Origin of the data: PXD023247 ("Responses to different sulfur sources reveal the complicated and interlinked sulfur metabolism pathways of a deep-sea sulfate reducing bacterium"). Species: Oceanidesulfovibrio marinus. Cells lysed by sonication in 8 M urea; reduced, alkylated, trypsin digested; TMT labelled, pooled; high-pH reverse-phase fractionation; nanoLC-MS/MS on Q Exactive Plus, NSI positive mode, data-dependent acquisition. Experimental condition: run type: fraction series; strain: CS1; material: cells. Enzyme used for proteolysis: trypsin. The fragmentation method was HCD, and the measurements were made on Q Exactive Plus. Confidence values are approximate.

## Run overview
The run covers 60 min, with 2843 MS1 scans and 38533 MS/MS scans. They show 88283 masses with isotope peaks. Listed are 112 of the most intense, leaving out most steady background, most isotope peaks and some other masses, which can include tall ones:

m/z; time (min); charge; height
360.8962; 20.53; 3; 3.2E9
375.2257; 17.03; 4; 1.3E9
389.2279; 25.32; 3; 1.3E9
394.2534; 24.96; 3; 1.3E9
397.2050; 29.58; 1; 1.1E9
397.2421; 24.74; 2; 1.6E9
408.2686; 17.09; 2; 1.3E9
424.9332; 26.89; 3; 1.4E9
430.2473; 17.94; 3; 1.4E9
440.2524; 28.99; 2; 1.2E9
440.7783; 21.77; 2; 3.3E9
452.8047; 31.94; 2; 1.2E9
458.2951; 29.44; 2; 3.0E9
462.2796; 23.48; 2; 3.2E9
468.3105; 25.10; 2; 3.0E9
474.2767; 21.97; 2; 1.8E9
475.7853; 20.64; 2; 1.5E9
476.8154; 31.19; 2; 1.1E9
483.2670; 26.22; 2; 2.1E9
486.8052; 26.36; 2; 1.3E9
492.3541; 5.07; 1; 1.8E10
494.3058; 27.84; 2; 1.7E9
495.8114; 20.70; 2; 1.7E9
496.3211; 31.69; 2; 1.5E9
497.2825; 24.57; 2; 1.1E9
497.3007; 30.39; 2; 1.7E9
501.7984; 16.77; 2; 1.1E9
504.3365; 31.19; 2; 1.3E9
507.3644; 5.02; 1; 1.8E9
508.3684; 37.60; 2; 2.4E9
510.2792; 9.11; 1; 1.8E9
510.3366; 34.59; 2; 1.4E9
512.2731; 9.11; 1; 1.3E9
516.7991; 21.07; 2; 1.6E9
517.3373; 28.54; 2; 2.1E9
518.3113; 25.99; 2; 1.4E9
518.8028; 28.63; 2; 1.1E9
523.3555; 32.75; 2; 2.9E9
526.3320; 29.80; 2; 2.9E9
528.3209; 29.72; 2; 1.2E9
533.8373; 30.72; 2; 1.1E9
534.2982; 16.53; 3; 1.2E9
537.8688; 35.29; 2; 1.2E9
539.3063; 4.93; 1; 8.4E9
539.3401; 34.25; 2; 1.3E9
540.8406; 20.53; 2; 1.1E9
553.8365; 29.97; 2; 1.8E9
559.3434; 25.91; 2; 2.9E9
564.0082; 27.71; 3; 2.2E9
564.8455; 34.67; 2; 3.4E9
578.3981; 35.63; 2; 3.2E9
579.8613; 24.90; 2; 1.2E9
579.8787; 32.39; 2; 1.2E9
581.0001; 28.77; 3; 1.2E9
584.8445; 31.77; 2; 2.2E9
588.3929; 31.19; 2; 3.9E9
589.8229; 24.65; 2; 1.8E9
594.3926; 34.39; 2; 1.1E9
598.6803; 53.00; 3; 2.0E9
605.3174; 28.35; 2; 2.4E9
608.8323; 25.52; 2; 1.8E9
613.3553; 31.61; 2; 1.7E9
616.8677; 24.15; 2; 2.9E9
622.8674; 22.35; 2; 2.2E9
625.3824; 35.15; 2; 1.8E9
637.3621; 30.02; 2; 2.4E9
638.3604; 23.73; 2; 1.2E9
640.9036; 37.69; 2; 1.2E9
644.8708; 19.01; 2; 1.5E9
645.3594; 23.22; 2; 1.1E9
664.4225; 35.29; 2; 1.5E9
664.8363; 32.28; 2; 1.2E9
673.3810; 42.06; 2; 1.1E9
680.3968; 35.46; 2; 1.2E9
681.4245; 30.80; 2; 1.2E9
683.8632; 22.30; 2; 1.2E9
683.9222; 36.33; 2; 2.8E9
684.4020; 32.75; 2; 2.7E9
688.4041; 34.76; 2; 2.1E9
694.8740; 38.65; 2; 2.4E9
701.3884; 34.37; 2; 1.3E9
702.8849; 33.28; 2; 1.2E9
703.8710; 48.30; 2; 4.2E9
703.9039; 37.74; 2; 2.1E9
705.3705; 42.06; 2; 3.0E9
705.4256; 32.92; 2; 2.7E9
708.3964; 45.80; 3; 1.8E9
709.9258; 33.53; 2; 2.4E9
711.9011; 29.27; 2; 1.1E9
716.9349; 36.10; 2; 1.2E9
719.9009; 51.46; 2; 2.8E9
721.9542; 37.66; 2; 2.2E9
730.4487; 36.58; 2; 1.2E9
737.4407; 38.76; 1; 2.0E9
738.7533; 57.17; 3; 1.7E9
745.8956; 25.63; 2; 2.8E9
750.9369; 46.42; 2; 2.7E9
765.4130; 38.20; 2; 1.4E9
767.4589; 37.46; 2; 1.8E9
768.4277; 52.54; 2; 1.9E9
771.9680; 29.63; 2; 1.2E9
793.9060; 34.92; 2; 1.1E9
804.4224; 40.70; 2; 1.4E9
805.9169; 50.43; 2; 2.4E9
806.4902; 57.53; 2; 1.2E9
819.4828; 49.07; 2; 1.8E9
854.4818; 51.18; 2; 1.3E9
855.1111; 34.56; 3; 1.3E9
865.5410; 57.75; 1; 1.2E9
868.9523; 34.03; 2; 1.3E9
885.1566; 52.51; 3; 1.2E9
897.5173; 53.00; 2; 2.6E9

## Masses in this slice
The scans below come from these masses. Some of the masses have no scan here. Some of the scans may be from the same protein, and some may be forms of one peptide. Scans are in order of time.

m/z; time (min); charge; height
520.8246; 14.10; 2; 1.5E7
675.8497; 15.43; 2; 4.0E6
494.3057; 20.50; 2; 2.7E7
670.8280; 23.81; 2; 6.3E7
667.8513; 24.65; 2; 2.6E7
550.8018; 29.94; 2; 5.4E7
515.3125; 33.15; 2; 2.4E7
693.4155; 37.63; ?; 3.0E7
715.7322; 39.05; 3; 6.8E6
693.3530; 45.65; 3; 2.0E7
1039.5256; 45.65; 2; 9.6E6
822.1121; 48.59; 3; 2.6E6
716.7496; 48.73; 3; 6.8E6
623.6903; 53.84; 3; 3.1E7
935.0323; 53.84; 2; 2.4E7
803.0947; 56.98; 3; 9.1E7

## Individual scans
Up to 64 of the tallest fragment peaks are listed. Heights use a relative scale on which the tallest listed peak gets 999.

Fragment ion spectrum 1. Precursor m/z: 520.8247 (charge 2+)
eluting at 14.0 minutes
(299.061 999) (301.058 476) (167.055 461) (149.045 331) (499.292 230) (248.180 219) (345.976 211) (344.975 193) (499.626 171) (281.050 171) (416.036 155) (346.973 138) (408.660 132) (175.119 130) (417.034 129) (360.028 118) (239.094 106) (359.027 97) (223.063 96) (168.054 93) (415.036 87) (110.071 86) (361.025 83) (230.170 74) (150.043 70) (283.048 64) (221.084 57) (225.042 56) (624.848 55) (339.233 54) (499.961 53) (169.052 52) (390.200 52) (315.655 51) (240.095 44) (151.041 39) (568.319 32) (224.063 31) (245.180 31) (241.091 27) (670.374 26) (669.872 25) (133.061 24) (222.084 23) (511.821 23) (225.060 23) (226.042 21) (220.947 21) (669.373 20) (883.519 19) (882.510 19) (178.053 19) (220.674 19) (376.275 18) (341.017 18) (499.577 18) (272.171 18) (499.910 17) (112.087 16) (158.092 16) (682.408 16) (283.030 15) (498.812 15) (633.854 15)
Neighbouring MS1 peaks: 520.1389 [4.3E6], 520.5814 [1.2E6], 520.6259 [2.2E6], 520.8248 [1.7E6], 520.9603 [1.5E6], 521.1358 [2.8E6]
Putative peptide: [+229.1629]-THTLLAR
Confidence: unlikely
Protein: DNA helicase UvrD (E8L03_15535, A0ABX6NKU3), if the peptide is right
What each peak is: 110.071 Imm-H, 112.087 Imm-R-NH3, 158.092 y1-NH3, 175.119 y1, 230.170 tag ion, 511.821 p-H2O^2, 682.408 b4

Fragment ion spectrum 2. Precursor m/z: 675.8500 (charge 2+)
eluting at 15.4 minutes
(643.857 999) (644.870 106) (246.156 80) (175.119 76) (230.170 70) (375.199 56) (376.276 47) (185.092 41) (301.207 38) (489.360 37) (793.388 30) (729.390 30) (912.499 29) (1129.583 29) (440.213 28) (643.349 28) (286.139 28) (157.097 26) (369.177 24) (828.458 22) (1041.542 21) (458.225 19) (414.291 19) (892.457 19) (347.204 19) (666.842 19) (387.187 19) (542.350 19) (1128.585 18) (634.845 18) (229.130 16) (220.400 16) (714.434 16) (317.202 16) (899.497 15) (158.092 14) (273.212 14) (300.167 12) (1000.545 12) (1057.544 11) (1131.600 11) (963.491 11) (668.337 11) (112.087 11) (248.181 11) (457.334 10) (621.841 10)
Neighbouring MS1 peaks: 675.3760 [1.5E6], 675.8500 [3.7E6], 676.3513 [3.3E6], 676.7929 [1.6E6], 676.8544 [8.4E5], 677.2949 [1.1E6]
Putative peptide: [+229.1629]-ALQTAM[+15.9949]DEAR
Confidence: confident
Protein: Uncharacterized protein (E8L03_08275, A0ABX6NE89)
What each peak is: 112.087 Imm-R-NH3, 158.092 y1-NH3, 175.119 y1, 229.130 y2-NH3, 230.170 tag ion, 246.156 y2, 273.212 a1, 301.207 b1, 375.199 y3, 414.291 b2, 542.350 b3, 666.842 p-H2O^2, 714.434 b5, 912.499 b7-CH4SO, 1041.542 b8-CH4SO

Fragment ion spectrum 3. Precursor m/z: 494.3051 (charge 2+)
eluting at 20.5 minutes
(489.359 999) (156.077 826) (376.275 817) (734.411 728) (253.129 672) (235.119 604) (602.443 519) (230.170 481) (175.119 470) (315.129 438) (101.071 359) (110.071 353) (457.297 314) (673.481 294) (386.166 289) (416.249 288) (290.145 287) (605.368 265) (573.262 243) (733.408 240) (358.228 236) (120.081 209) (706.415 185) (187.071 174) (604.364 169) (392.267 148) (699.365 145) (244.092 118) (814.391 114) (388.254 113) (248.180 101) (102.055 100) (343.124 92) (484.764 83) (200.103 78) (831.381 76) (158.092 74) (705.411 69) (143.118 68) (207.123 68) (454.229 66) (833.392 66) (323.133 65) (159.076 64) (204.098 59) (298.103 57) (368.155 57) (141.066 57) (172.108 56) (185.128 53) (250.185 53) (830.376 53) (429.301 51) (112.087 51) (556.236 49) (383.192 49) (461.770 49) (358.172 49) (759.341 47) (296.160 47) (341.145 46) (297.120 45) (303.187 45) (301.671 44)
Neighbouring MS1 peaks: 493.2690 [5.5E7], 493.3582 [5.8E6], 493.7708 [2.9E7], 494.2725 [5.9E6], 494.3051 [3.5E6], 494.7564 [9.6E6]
Putative peptide: ADQALLK[+229.1629]
Confidence: confident
Protein: FAD-binding protein (DQK91_10490, A0A6P1ZFW2)
What each peak is: 101.071 Imm-Q, 159.076 a2, 187.071 b2, 230.170 tag ion, 297.120 b3-H2O, 298.103 b3-NH3, 315.129 b3, 358.172 a4, 368.155 b4-H2O, 376.275 y1, 386.166 b4, 489.359 y2, 602.443 y3, 673.481 y4

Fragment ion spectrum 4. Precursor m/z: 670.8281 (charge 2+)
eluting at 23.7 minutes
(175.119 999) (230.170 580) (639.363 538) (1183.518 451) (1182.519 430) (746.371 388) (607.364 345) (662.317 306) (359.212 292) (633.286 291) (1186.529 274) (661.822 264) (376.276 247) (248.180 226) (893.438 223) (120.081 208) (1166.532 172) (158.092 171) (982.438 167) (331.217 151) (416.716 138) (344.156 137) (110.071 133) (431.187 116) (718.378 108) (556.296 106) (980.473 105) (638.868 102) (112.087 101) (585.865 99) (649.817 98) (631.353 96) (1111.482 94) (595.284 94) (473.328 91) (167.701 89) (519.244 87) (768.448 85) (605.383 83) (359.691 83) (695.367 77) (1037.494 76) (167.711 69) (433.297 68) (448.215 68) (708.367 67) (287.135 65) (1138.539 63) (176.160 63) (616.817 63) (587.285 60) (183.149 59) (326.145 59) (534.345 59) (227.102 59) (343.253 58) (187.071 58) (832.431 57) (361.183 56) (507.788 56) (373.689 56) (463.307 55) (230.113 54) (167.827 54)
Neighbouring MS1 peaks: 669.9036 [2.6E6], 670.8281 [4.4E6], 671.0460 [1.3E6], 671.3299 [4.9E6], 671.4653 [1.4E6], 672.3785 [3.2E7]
Putative peptide: [+229.1629]-EC[+57.0215]NIFSGER
Confidence: confident
Protein: DNA helicase UvrD (E8L03_15535, A0ABX6NKU3)
What each peak is: 112.087 Imm-R-NH3, 120.081 Imm-F, 158.092 y1-NH3, 175.119 y1, 187.071 int. GE, 230.170 tag ion, 287.135 y2-NH3, 331.217 a1, 344.156 y3-NH3, 359.212 b1, 361.183 y3, 431.187 y4-NH3, 448.215 y4, 519.244 b2, 595.284 y5, 633.286 b3, 661.822 p-H2O^2, 662.317 p-NH3^2, 708.367 y6, 718.378 a4, 746.371 b4, 893.438 b5, 980.473 b6, 982.438 y8, 1037.494 b7, 1138.539 a8, 1166.532 b8

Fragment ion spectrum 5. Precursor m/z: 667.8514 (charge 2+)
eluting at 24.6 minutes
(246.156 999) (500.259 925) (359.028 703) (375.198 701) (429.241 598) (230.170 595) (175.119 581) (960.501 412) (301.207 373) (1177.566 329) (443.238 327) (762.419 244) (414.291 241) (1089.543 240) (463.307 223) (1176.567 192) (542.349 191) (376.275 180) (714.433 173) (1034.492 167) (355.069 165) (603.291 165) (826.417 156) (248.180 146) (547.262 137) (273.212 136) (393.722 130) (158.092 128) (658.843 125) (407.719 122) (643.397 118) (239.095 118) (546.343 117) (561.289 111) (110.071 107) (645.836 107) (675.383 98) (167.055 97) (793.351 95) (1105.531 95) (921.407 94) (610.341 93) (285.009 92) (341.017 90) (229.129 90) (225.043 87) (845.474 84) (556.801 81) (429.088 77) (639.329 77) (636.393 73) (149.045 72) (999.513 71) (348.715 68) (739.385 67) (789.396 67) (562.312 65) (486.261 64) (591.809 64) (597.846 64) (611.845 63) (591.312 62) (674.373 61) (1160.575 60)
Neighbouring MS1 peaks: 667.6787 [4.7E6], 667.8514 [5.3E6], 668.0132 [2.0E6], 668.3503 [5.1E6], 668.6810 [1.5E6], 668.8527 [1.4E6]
Compared with scan 2, the neutral mass is about 16.00 Da lighter. The peaks in common include scan 2's b1, b2, b3, b5, y1, y2 and y3.
Putative peptide: [+229.1629]-ALQTAMDEAR
Confidence: confident
Protein: Uncharacterized protein (E8L03_08275, A0ABX6NE89)
What each peak is: 158.092 y1-NH3, 175.119 y1, 229.129 y2-NH3, 230.170 tag ion, 246.156 y2, 273.212 a1, 301.207 b1, 375.198 y3, 414.291 b2, 542.349 b3, 643.397 b4, 658.843 p-H2O^2, 714.433 b5, 793.351 y7, 845.474 b6, 921.407 y8, 960.501 b7, 1034.492 y9, 1089.543 b8, 1160.575 b9

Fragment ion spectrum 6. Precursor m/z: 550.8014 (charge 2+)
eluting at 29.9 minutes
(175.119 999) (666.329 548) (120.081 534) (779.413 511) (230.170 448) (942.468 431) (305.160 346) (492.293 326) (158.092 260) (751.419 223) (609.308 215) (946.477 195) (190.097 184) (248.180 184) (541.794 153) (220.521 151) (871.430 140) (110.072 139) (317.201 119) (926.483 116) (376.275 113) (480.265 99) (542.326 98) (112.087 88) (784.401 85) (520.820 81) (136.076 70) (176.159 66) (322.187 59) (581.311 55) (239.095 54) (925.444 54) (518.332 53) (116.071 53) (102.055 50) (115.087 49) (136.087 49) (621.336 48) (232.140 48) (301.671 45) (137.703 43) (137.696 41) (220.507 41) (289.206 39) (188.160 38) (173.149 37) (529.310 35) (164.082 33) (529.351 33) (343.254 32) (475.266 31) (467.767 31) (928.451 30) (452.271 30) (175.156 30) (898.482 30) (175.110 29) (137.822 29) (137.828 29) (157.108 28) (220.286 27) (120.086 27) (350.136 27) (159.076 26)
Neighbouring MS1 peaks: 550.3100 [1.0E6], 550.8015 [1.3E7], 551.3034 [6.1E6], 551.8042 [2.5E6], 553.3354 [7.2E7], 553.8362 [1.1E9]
Putative peptide: [+229.1629]-SYEGIFR
Confidence: confident
Protein: DNA helicase UvrD (E8L03_15535, A0ABX6NKU3)
What each peak is: 102.055 Imm-E, 112.087 Imm-R-NH3, 120.081 Imm-F, 136.076 Imm-Y, 157.108 y1-H2O, 158.092 y1-NH3, 175.119 y1, 230.170 tag ion, 289.206 a1, 305.160 y2-NH3, 317.201 b1, 322.187 y2, 350.136 int. YEG, 452.271 a2, 475.266 y4-NH3, 480.265 b2, 492.293 y4, 541.794 p-H2O^2, 581.311 a3, 609.308 b3, 621.336 y5, 666.329 b4, 751.419 a5, 779.413 b5, 784.401 y6, 898.482 a6, 926.483 b6

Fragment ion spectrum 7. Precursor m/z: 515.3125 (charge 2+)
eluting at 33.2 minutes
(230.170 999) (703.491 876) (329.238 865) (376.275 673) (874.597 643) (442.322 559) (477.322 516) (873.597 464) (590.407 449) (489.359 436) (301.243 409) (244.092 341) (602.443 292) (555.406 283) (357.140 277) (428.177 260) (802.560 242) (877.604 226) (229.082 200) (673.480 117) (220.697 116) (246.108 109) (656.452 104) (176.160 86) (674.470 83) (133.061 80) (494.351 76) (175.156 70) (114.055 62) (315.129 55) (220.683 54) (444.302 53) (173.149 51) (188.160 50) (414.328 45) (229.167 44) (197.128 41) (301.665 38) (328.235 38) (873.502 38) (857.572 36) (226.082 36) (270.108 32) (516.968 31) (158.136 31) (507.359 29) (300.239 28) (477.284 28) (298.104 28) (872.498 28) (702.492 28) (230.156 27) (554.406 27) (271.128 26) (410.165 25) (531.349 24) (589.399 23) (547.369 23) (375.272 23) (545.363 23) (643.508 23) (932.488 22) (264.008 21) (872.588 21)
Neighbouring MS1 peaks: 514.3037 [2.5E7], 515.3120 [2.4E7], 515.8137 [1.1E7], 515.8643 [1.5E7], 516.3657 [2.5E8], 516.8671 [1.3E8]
Relative to scan 3, this peptide measures about 42.01 Da heavier. Recurring here: that scan's y1, y2, y3 and y4. Moved by the same mass: scan 3's b2 to 229.082, b3 to 357.140, b4 to 428.177.
Putative peptide: [+42.0106]-ADQALLK[+229.1629]
Confidence: confident
Protein: FAD-binding protein (DQK91_10490, A0A6P1ZFW2)
What each peak is: 114.055 b1, 229.082 b2, 230.170 tag ion, 315.129 int. DQA, 357.140 b3, 376.275 y1, 410.165 b4-H2O, 428.177 b4, 489.359 y2, 602.443 y3, 656.452 y4-NH3, 673.480 y4

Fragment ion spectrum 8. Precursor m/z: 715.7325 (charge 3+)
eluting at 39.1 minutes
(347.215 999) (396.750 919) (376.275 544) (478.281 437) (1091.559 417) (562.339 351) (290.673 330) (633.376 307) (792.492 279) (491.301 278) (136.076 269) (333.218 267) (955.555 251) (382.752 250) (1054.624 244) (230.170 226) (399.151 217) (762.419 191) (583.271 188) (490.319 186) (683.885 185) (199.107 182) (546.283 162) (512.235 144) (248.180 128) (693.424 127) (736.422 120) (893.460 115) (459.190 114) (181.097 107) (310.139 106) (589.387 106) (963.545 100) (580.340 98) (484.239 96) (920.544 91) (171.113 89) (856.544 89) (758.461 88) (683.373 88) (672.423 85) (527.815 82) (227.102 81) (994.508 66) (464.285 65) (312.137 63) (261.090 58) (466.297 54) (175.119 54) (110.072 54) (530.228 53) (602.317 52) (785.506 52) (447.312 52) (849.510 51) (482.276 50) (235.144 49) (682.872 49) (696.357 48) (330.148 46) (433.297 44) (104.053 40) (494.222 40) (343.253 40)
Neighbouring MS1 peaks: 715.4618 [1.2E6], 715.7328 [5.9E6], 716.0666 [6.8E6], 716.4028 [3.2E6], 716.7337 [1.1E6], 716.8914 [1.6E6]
Putative peptide: [+229.1629]-VHNLVYVPTMEAADK[+229.1629]
Confidence: confident
Protein: DNA helicase UvrD (E8L03_15535, A0ABX6NKU3)
What each peak is: 104.053 Imm-M, 110.072 Imm-H, 136.076 Imm-Y, 171.113 int. PT-CO, 181.097 int. PT-H2O, 199.107 int. PT, 230.170 tag ion, 261.090 int. ME, 290.673 b3^2, 312.137 int. PTM-H2O, 330.148 int. PTM, 347.215 b4^2, 376.275 y1, 396.750 b5^2, 459.190 int. PTME, 466.297 b2, 478.281 b6^2, 491.301 y2, 527.815 b7^2, 530.228 int. PTMEA, 546.283 y8^2, 562.339 y3, 580.340 b3, 633.376 y4, 693.424 b4, 762.419 y5, 792.492 b5, 893.460 y6, 955.555 b6, 994.508 y7, 1054.624 b7, 1091.559 y8

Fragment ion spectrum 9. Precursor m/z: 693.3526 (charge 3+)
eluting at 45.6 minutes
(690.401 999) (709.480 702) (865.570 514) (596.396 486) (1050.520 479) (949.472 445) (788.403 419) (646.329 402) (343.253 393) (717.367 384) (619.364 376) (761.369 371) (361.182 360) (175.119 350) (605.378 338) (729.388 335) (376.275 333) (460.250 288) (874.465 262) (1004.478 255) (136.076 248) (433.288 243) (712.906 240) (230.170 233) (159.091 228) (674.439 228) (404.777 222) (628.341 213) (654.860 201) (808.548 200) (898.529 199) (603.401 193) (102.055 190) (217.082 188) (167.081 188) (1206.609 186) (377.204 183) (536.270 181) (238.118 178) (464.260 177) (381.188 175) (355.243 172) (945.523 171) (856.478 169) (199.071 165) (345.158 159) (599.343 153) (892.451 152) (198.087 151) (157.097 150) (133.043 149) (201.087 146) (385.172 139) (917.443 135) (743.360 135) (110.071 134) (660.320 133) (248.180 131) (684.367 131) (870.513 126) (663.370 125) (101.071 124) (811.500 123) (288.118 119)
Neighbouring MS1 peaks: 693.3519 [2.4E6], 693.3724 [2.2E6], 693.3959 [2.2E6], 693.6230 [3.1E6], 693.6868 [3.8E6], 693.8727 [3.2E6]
Putative peptide: [+229.1629]-LFEAPSAESEAAWVGER
Confidence: confident
Protein: DNA helicase UvrD (E8L03_15535, A0ABX6NKU3)
What each peak is: 102.055 Imm-E, 159.091 Imm-W, 175.119 y1, 230.170 tag ion, 288.118 int. SAE, 343.253 b1, 361.182 y3, 385.172 int. EAPS, 460.250 y4, 619.364 b3, 646.329 y5, 690.401 b4, 717.367 y6, 788.403 y7, 856.478 b6-H2O, 917.443 y8, 945.523 b7, 1004.478 y9
Apparently also in the isolation window: [+229.1629]-M[+15.9949]PADTLQC[+57.0215]ALVQAEVSHANIK[+229.1629] (4+), giving 376.275 y1, 603.401 y3, 660.320 b4, 674.439 y4, 761.369 b5, 811.500 y5, 898.529 y6

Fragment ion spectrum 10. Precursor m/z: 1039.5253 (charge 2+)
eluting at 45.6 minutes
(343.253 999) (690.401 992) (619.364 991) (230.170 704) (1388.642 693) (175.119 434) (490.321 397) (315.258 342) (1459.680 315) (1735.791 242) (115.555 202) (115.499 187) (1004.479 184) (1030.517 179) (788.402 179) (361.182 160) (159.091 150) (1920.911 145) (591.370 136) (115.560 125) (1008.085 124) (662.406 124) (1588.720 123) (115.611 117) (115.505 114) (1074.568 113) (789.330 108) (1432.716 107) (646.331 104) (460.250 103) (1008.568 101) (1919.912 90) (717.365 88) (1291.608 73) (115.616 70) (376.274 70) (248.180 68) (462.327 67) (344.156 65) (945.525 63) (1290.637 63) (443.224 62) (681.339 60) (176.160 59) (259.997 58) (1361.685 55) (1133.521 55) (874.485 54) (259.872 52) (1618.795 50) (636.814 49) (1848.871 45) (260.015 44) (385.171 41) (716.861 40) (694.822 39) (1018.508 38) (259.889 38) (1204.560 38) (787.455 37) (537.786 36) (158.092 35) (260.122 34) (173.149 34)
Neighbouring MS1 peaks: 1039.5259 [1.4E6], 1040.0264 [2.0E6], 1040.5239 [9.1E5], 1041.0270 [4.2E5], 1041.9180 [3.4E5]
Same neutral mass as scan 9, at another charge and at about the same time. Recurring here: that scan's b7, y1, y3, y4, y5, y6, y7 and y9.
Putative peptide: [+229.1629]-LFEAPSAESEAAWVGER
Confidence: confident
Protein: DNA helicase UvrD (E8L03_15535, A0ABX6NKU3)
What each peak is: 158.092 y1-NH3, 159.091 Imm-W, 175.119 y1, 230.170 tag ion, 315.258 a1, 343.253 b1, 344.156 y3-NH3, 361.182 y3, 385.171 int. EAPS, 443.224 y4-NH3, 460.250 y4, 462.327 a2, 490.321 b2, 591.370 a3, 619.364 b3, 646.331 y5, 662.406 a4, 690.401 b4, 694.822 y13^2, 717.365 y6, 787.455 b5, 788.402 y7, 874.485 b6, 945.525 b7, 1004.479 y9, 1030.517 p-H2O^2, 1074.568 b8, 1133.521 y10, 1204.560 y11, 1290.637 b10, 1361.685 b11, 1388.642 y13, 1432.716 b12, 1459.680 y14, 1588.720 y15, 1618.795 b13, 1735.791 y16

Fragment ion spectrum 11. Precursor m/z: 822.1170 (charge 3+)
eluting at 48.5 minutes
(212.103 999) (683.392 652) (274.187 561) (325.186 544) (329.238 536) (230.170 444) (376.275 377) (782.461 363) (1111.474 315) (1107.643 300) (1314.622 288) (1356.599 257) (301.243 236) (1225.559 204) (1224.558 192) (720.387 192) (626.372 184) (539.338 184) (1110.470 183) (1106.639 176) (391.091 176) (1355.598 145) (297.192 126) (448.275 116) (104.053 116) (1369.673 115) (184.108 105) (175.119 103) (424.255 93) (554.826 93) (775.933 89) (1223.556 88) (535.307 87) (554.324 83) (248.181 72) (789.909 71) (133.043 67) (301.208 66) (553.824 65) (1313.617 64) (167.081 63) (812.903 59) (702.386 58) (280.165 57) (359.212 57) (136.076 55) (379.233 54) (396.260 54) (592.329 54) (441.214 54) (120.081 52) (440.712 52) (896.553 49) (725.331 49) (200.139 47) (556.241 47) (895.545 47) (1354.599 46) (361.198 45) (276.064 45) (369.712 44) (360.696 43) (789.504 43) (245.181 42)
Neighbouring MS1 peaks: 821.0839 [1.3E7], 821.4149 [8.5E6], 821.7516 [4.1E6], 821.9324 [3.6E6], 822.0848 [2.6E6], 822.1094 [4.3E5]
Putative peptide: not identified
Some peaks fit a peptide that may have been co-isolated: [+229.1629]-AFSGQC[+57.0215]DDLMPNIVGSYK[+229.1629] (3+), giving 376.275 y1, 448.275 b2, 535.307 b3, 539.338 y2, 592.329 b4, 626.372 y3, 683.392 y4, 720.387 b5, 782.461 y5, 895.545 y6, 1106.639 y8, 1110.470 b8, 1223.556 b9, 1354.599 b10

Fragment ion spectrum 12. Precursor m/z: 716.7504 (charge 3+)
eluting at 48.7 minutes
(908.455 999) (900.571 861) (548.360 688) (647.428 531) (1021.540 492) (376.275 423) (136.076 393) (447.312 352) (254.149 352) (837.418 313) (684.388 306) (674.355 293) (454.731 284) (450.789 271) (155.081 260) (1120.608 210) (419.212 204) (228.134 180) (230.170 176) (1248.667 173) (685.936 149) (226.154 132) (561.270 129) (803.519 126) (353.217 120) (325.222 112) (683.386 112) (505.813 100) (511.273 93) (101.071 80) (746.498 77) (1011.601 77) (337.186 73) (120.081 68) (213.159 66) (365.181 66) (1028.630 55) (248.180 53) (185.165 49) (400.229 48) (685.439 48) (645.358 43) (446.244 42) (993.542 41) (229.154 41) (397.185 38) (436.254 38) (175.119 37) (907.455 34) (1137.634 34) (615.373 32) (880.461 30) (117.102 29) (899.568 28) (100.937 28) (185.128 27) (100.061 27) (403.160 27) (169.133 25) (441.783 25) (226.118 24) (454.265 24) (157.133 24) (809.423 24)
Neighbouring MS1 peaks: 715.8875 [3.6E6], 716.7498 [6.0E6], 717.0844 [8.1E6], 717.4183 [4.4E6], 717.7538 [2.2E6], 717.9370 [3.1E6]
Putative peptide: [+229.1629]-TDDLYAIVQPGVVTAK[+229.1629]
Confidence: confident
Protein: FAD-binding protein (DQK91_10490, A0A6P1ZFW2)
What each peak is: 101.071 Imm-Q, 136.076 Imm-Y, 155.081 int. PG, 157.133 int. AI-CO, 185.128 int. AI, 185.165 int. IV-CO, 213.159 int. IV, 226.118 int. QP, 228.134 int. VQ, 230.170 tag ion, 254.149 int. PGV, 353.217 int. PGVV, 376.275 y1, 441.783 y7-H2O^2, 446.244 b2, 447.312 y2, 450.789 y7^2, 454.265 int. PGVVT, 505.813 y8-H2O^2, 548.360 y3, 561.270 b3, 647.428 y4, 674.355 b4, 746.498 y5, 803.519 y6, 809.423 a5, 837.418 b5, 880.461 a6, 900.571 y7, 908.455 b6, 993.542 a7, 1011.601 y8-NH3, 1021.540 b7, 1028.630 y8, 1120.608 b8, 1248.667 b9

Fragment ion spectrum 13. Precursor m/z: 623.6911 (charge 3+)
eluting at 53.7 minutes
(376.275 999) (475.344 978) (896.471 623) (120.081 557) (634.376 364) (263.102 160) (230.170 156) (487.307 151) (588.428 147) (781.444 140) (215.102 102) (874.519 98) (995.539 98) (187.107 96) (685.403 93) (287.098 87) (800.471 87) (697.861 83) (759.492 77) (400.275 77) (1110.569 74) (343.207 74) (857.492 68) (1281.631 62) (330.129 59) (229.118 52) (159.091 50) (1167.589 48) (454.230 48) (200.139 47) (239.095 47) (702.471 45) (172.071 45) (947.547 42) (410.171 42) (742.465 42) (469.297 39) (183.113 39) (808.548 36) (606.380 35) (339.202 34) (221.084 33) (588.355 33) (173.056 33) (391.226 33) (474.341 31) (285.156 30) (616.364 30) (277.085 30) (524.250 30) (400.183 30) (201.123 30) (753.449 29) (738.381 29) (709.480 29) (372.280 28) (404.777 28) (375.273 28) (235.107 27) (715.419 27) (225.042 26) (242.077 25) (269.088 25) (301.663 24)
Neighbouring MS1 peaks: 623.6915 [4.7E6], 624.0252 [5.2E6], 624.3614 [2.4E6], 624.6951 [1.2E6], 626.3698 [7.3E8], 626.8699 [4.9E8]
Putative peptide: [+229.1629]-GISFFDVDGNLVK[+229.1629]
Confidence: confident
Protein: FAD-binding protein (DQK91_10490, A0A6P1ZFW2)
What each peak is: 120.081 Imm-F, 172.071 int. GN, 173.056 int. DG, 183.113 int. IS-H2O, 187.107 int. DV-CO, 201.123 int. IS, 215.102 int. DV, 230.170 tag ion, 235.107 int. SF, 263.102 int. FD, 285.156 int. GNL, 287.098 int. DGN, 330.129 int. DVD, 372.280 a2, 376.275 y1, 400.183 int. DGNL, 400.275 b2, 410.171 int. FFD, 469.297 b3-H2O, 475.344 y2, 487.307 b3, 588.428 y3, 606.380 a4, 616.364 b4-H2O, 634.376 b4, 702.471 y4, 742.465 y5-NH3, 753.449 a5, 759.492 y5, 781.444 b5, 857.492 y6-NH3, 874.519 y6, 896.471 b6, 995.539 b7, 1110.569 b8, 1167.589 b9, 1281.631 b10

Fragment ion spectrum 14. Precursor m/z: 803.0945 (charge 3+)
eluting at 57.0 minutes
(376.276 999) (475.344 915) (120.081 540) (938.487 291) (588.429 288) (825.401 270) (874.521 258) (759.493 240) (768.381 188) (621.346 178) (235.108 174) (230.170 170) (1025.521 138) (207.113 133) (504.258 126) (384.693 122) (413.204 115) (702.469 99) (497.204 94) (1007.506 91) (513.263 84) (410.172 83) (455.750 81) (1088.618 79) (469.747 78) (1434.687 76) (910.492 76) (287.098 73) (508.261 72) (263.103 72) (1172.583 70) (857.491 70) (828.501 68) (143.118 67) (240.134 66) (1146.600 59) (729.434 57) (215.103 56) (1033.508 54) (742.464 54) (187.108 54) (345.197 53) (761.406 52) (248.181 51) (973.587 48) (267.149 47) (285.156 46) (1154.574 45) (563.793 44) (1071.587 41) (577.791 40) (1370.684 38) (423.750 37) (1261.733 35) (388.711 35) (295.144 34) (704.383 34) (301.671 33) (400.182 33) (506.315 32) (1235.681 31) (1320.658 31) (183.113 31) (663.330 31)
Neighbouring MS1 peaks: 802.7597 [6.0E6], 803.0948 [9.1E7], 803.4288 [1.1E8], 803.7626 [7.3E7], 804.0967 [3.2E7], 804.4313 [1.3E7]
Compared with scan 13, the neutral mass is about 538.21 Da heavier. Recurring here: that scan's y1, y2, y3, y4, y5 and y6. Shifted by that mass: scan 13's b2 to 938.487 (b6 here), b3 to 1025.521 (b7 here), b4 to 1172.583 (b8 here), b6 to 1434.687 (b10 here).
Putative peptide: [+229.1629]-DYLM[+15.9949]GISFFDVDGNLVK[+229.1629]
Confidence: confident
Protein: FAD-binding protein (DQK91_10490, A0A6P1ZFW2)
What each peak is: 120.081 Imm-F, 187.108 int. DV-CO, 207.113 int. SF-CO, 215.103 int. DV, 230.170 tag ion, 235.108 int. SF, 263.103 int. FD, 267.149 int. FF-CO, 285.156 int. GNL, 287.098 int. DGN, 295.144 int. FF, 345.197 b1, 376.276 y1, 400.182 int. DGNL, 410.172 int. FFD, 475.344 y2, 497.204 int. SFFD, 508.261 b2, 588.429 y3, 621.346 b3, 702.469 y4, 704.383 b4-CH4SO, 742.464 y5-NH3, 759.493 y5, 761.406 b5-CH4SO, 768.381 b4, 825.401 b5, 857.491 y6-NH3, 874.521 y6, 910.492 a6, 938.487 b6, 973.587 y7, 1007.506 b7-H2O, 1025.521 b7, 1071.587 y8-NH3, 1088.618 y8, 1154.574 b8-H2O, 1172.583 b8, 1235.681 y9, 1370.684 b10-CH4SO, 1434.687 b10

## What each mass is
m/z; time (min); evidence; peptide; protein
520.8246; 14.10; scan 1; [+229.1629]-THTLLAR (only a guess); DNA helicase UvrD (A0ABX6NKU3), if the peptide is right
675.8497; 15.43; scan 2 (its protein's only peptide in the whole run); [+229.1629]-ALQTAM[+15.9949]DEAR; Uncharacterized protein (A0ABX6NE89) (rests on one peptide)
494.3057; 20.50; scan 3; ADQALLK[+229.1629]; FAD-binding protein (A0A6P1ZFW2)
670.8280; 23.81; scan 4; [+229.1629]-EC[+57.0215]NIFSGER; DNA helicase UvrD (A0ABX6NKU3)
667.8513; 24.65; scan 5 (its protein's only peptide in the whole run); [+229.1629]-ALQTAMDEAR; Uncharacterized protein (A0ABX6NE89) (rests on one peptide)
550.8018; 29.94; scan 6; [+229.1629]-SYEGIFR; DNA helicase UvrD (A0ABX6NKU3)
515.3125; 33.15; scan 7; [+42.0106]-ADQALLK[+229.1629]; FAD-binding protein (A0A6P1ZFW2)
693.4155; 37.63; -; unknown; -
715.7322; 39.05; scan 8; [+229.1629]-VHNLVYVPTMEAADK[+229.1629]; DNA helicase UvrD (A0ABX6NKU3)
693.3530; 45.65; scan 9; [+229.1629]-LFEAPSAESEAAWVGER; DNA helicase UvrD (A0ABX6NKU3)
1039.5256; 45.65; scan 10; [+229.1629]-LFEAPSAESEAAWVGER; DNA helicase UvrD (A0ABX6NKU3)
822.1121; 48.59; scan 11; unknown; -
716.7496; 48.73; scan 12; [+229.1629]-TDDLYAIVQPGVVTAK[+229.1629]; FAD-binding protein (A0A6P1ZFW2)
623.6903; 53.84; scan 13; [+229.1629]-GISFFDVDGNLVK[+229.1629]; FAD-binding protein (A0A6P1ZFW2)
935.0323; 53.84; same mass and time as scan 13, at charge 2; [+229.1629]-GISFFDVDGNLVK[+229.1629]; FAD-binding protein (A0A6P1ZFW2)
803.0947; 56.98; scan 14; [+229.1629]-DYLM[+15.9949]GISFFDVDGNLVK[+229.1629]; FAD-binding protein (A0A6P1ZFW2)

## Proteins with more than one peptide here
- Scans 3, 7, 12, 13 and 14: 4 peptides of FAD-binding protein (DQK91_10490, A0A6P1ZFW2). These scans cover residues 2-8, 102-117 and 162-178 of its 463 residues.
- Scans 4, 6, 8, 9 and 10: 4 peptides of DNA helicase UvrD (E8L03_15535, A0ABX6NKU3). These scans cover residues 111-125, 237-252 and 783-799 of its 1097 residues. Scan 1 may belong here too.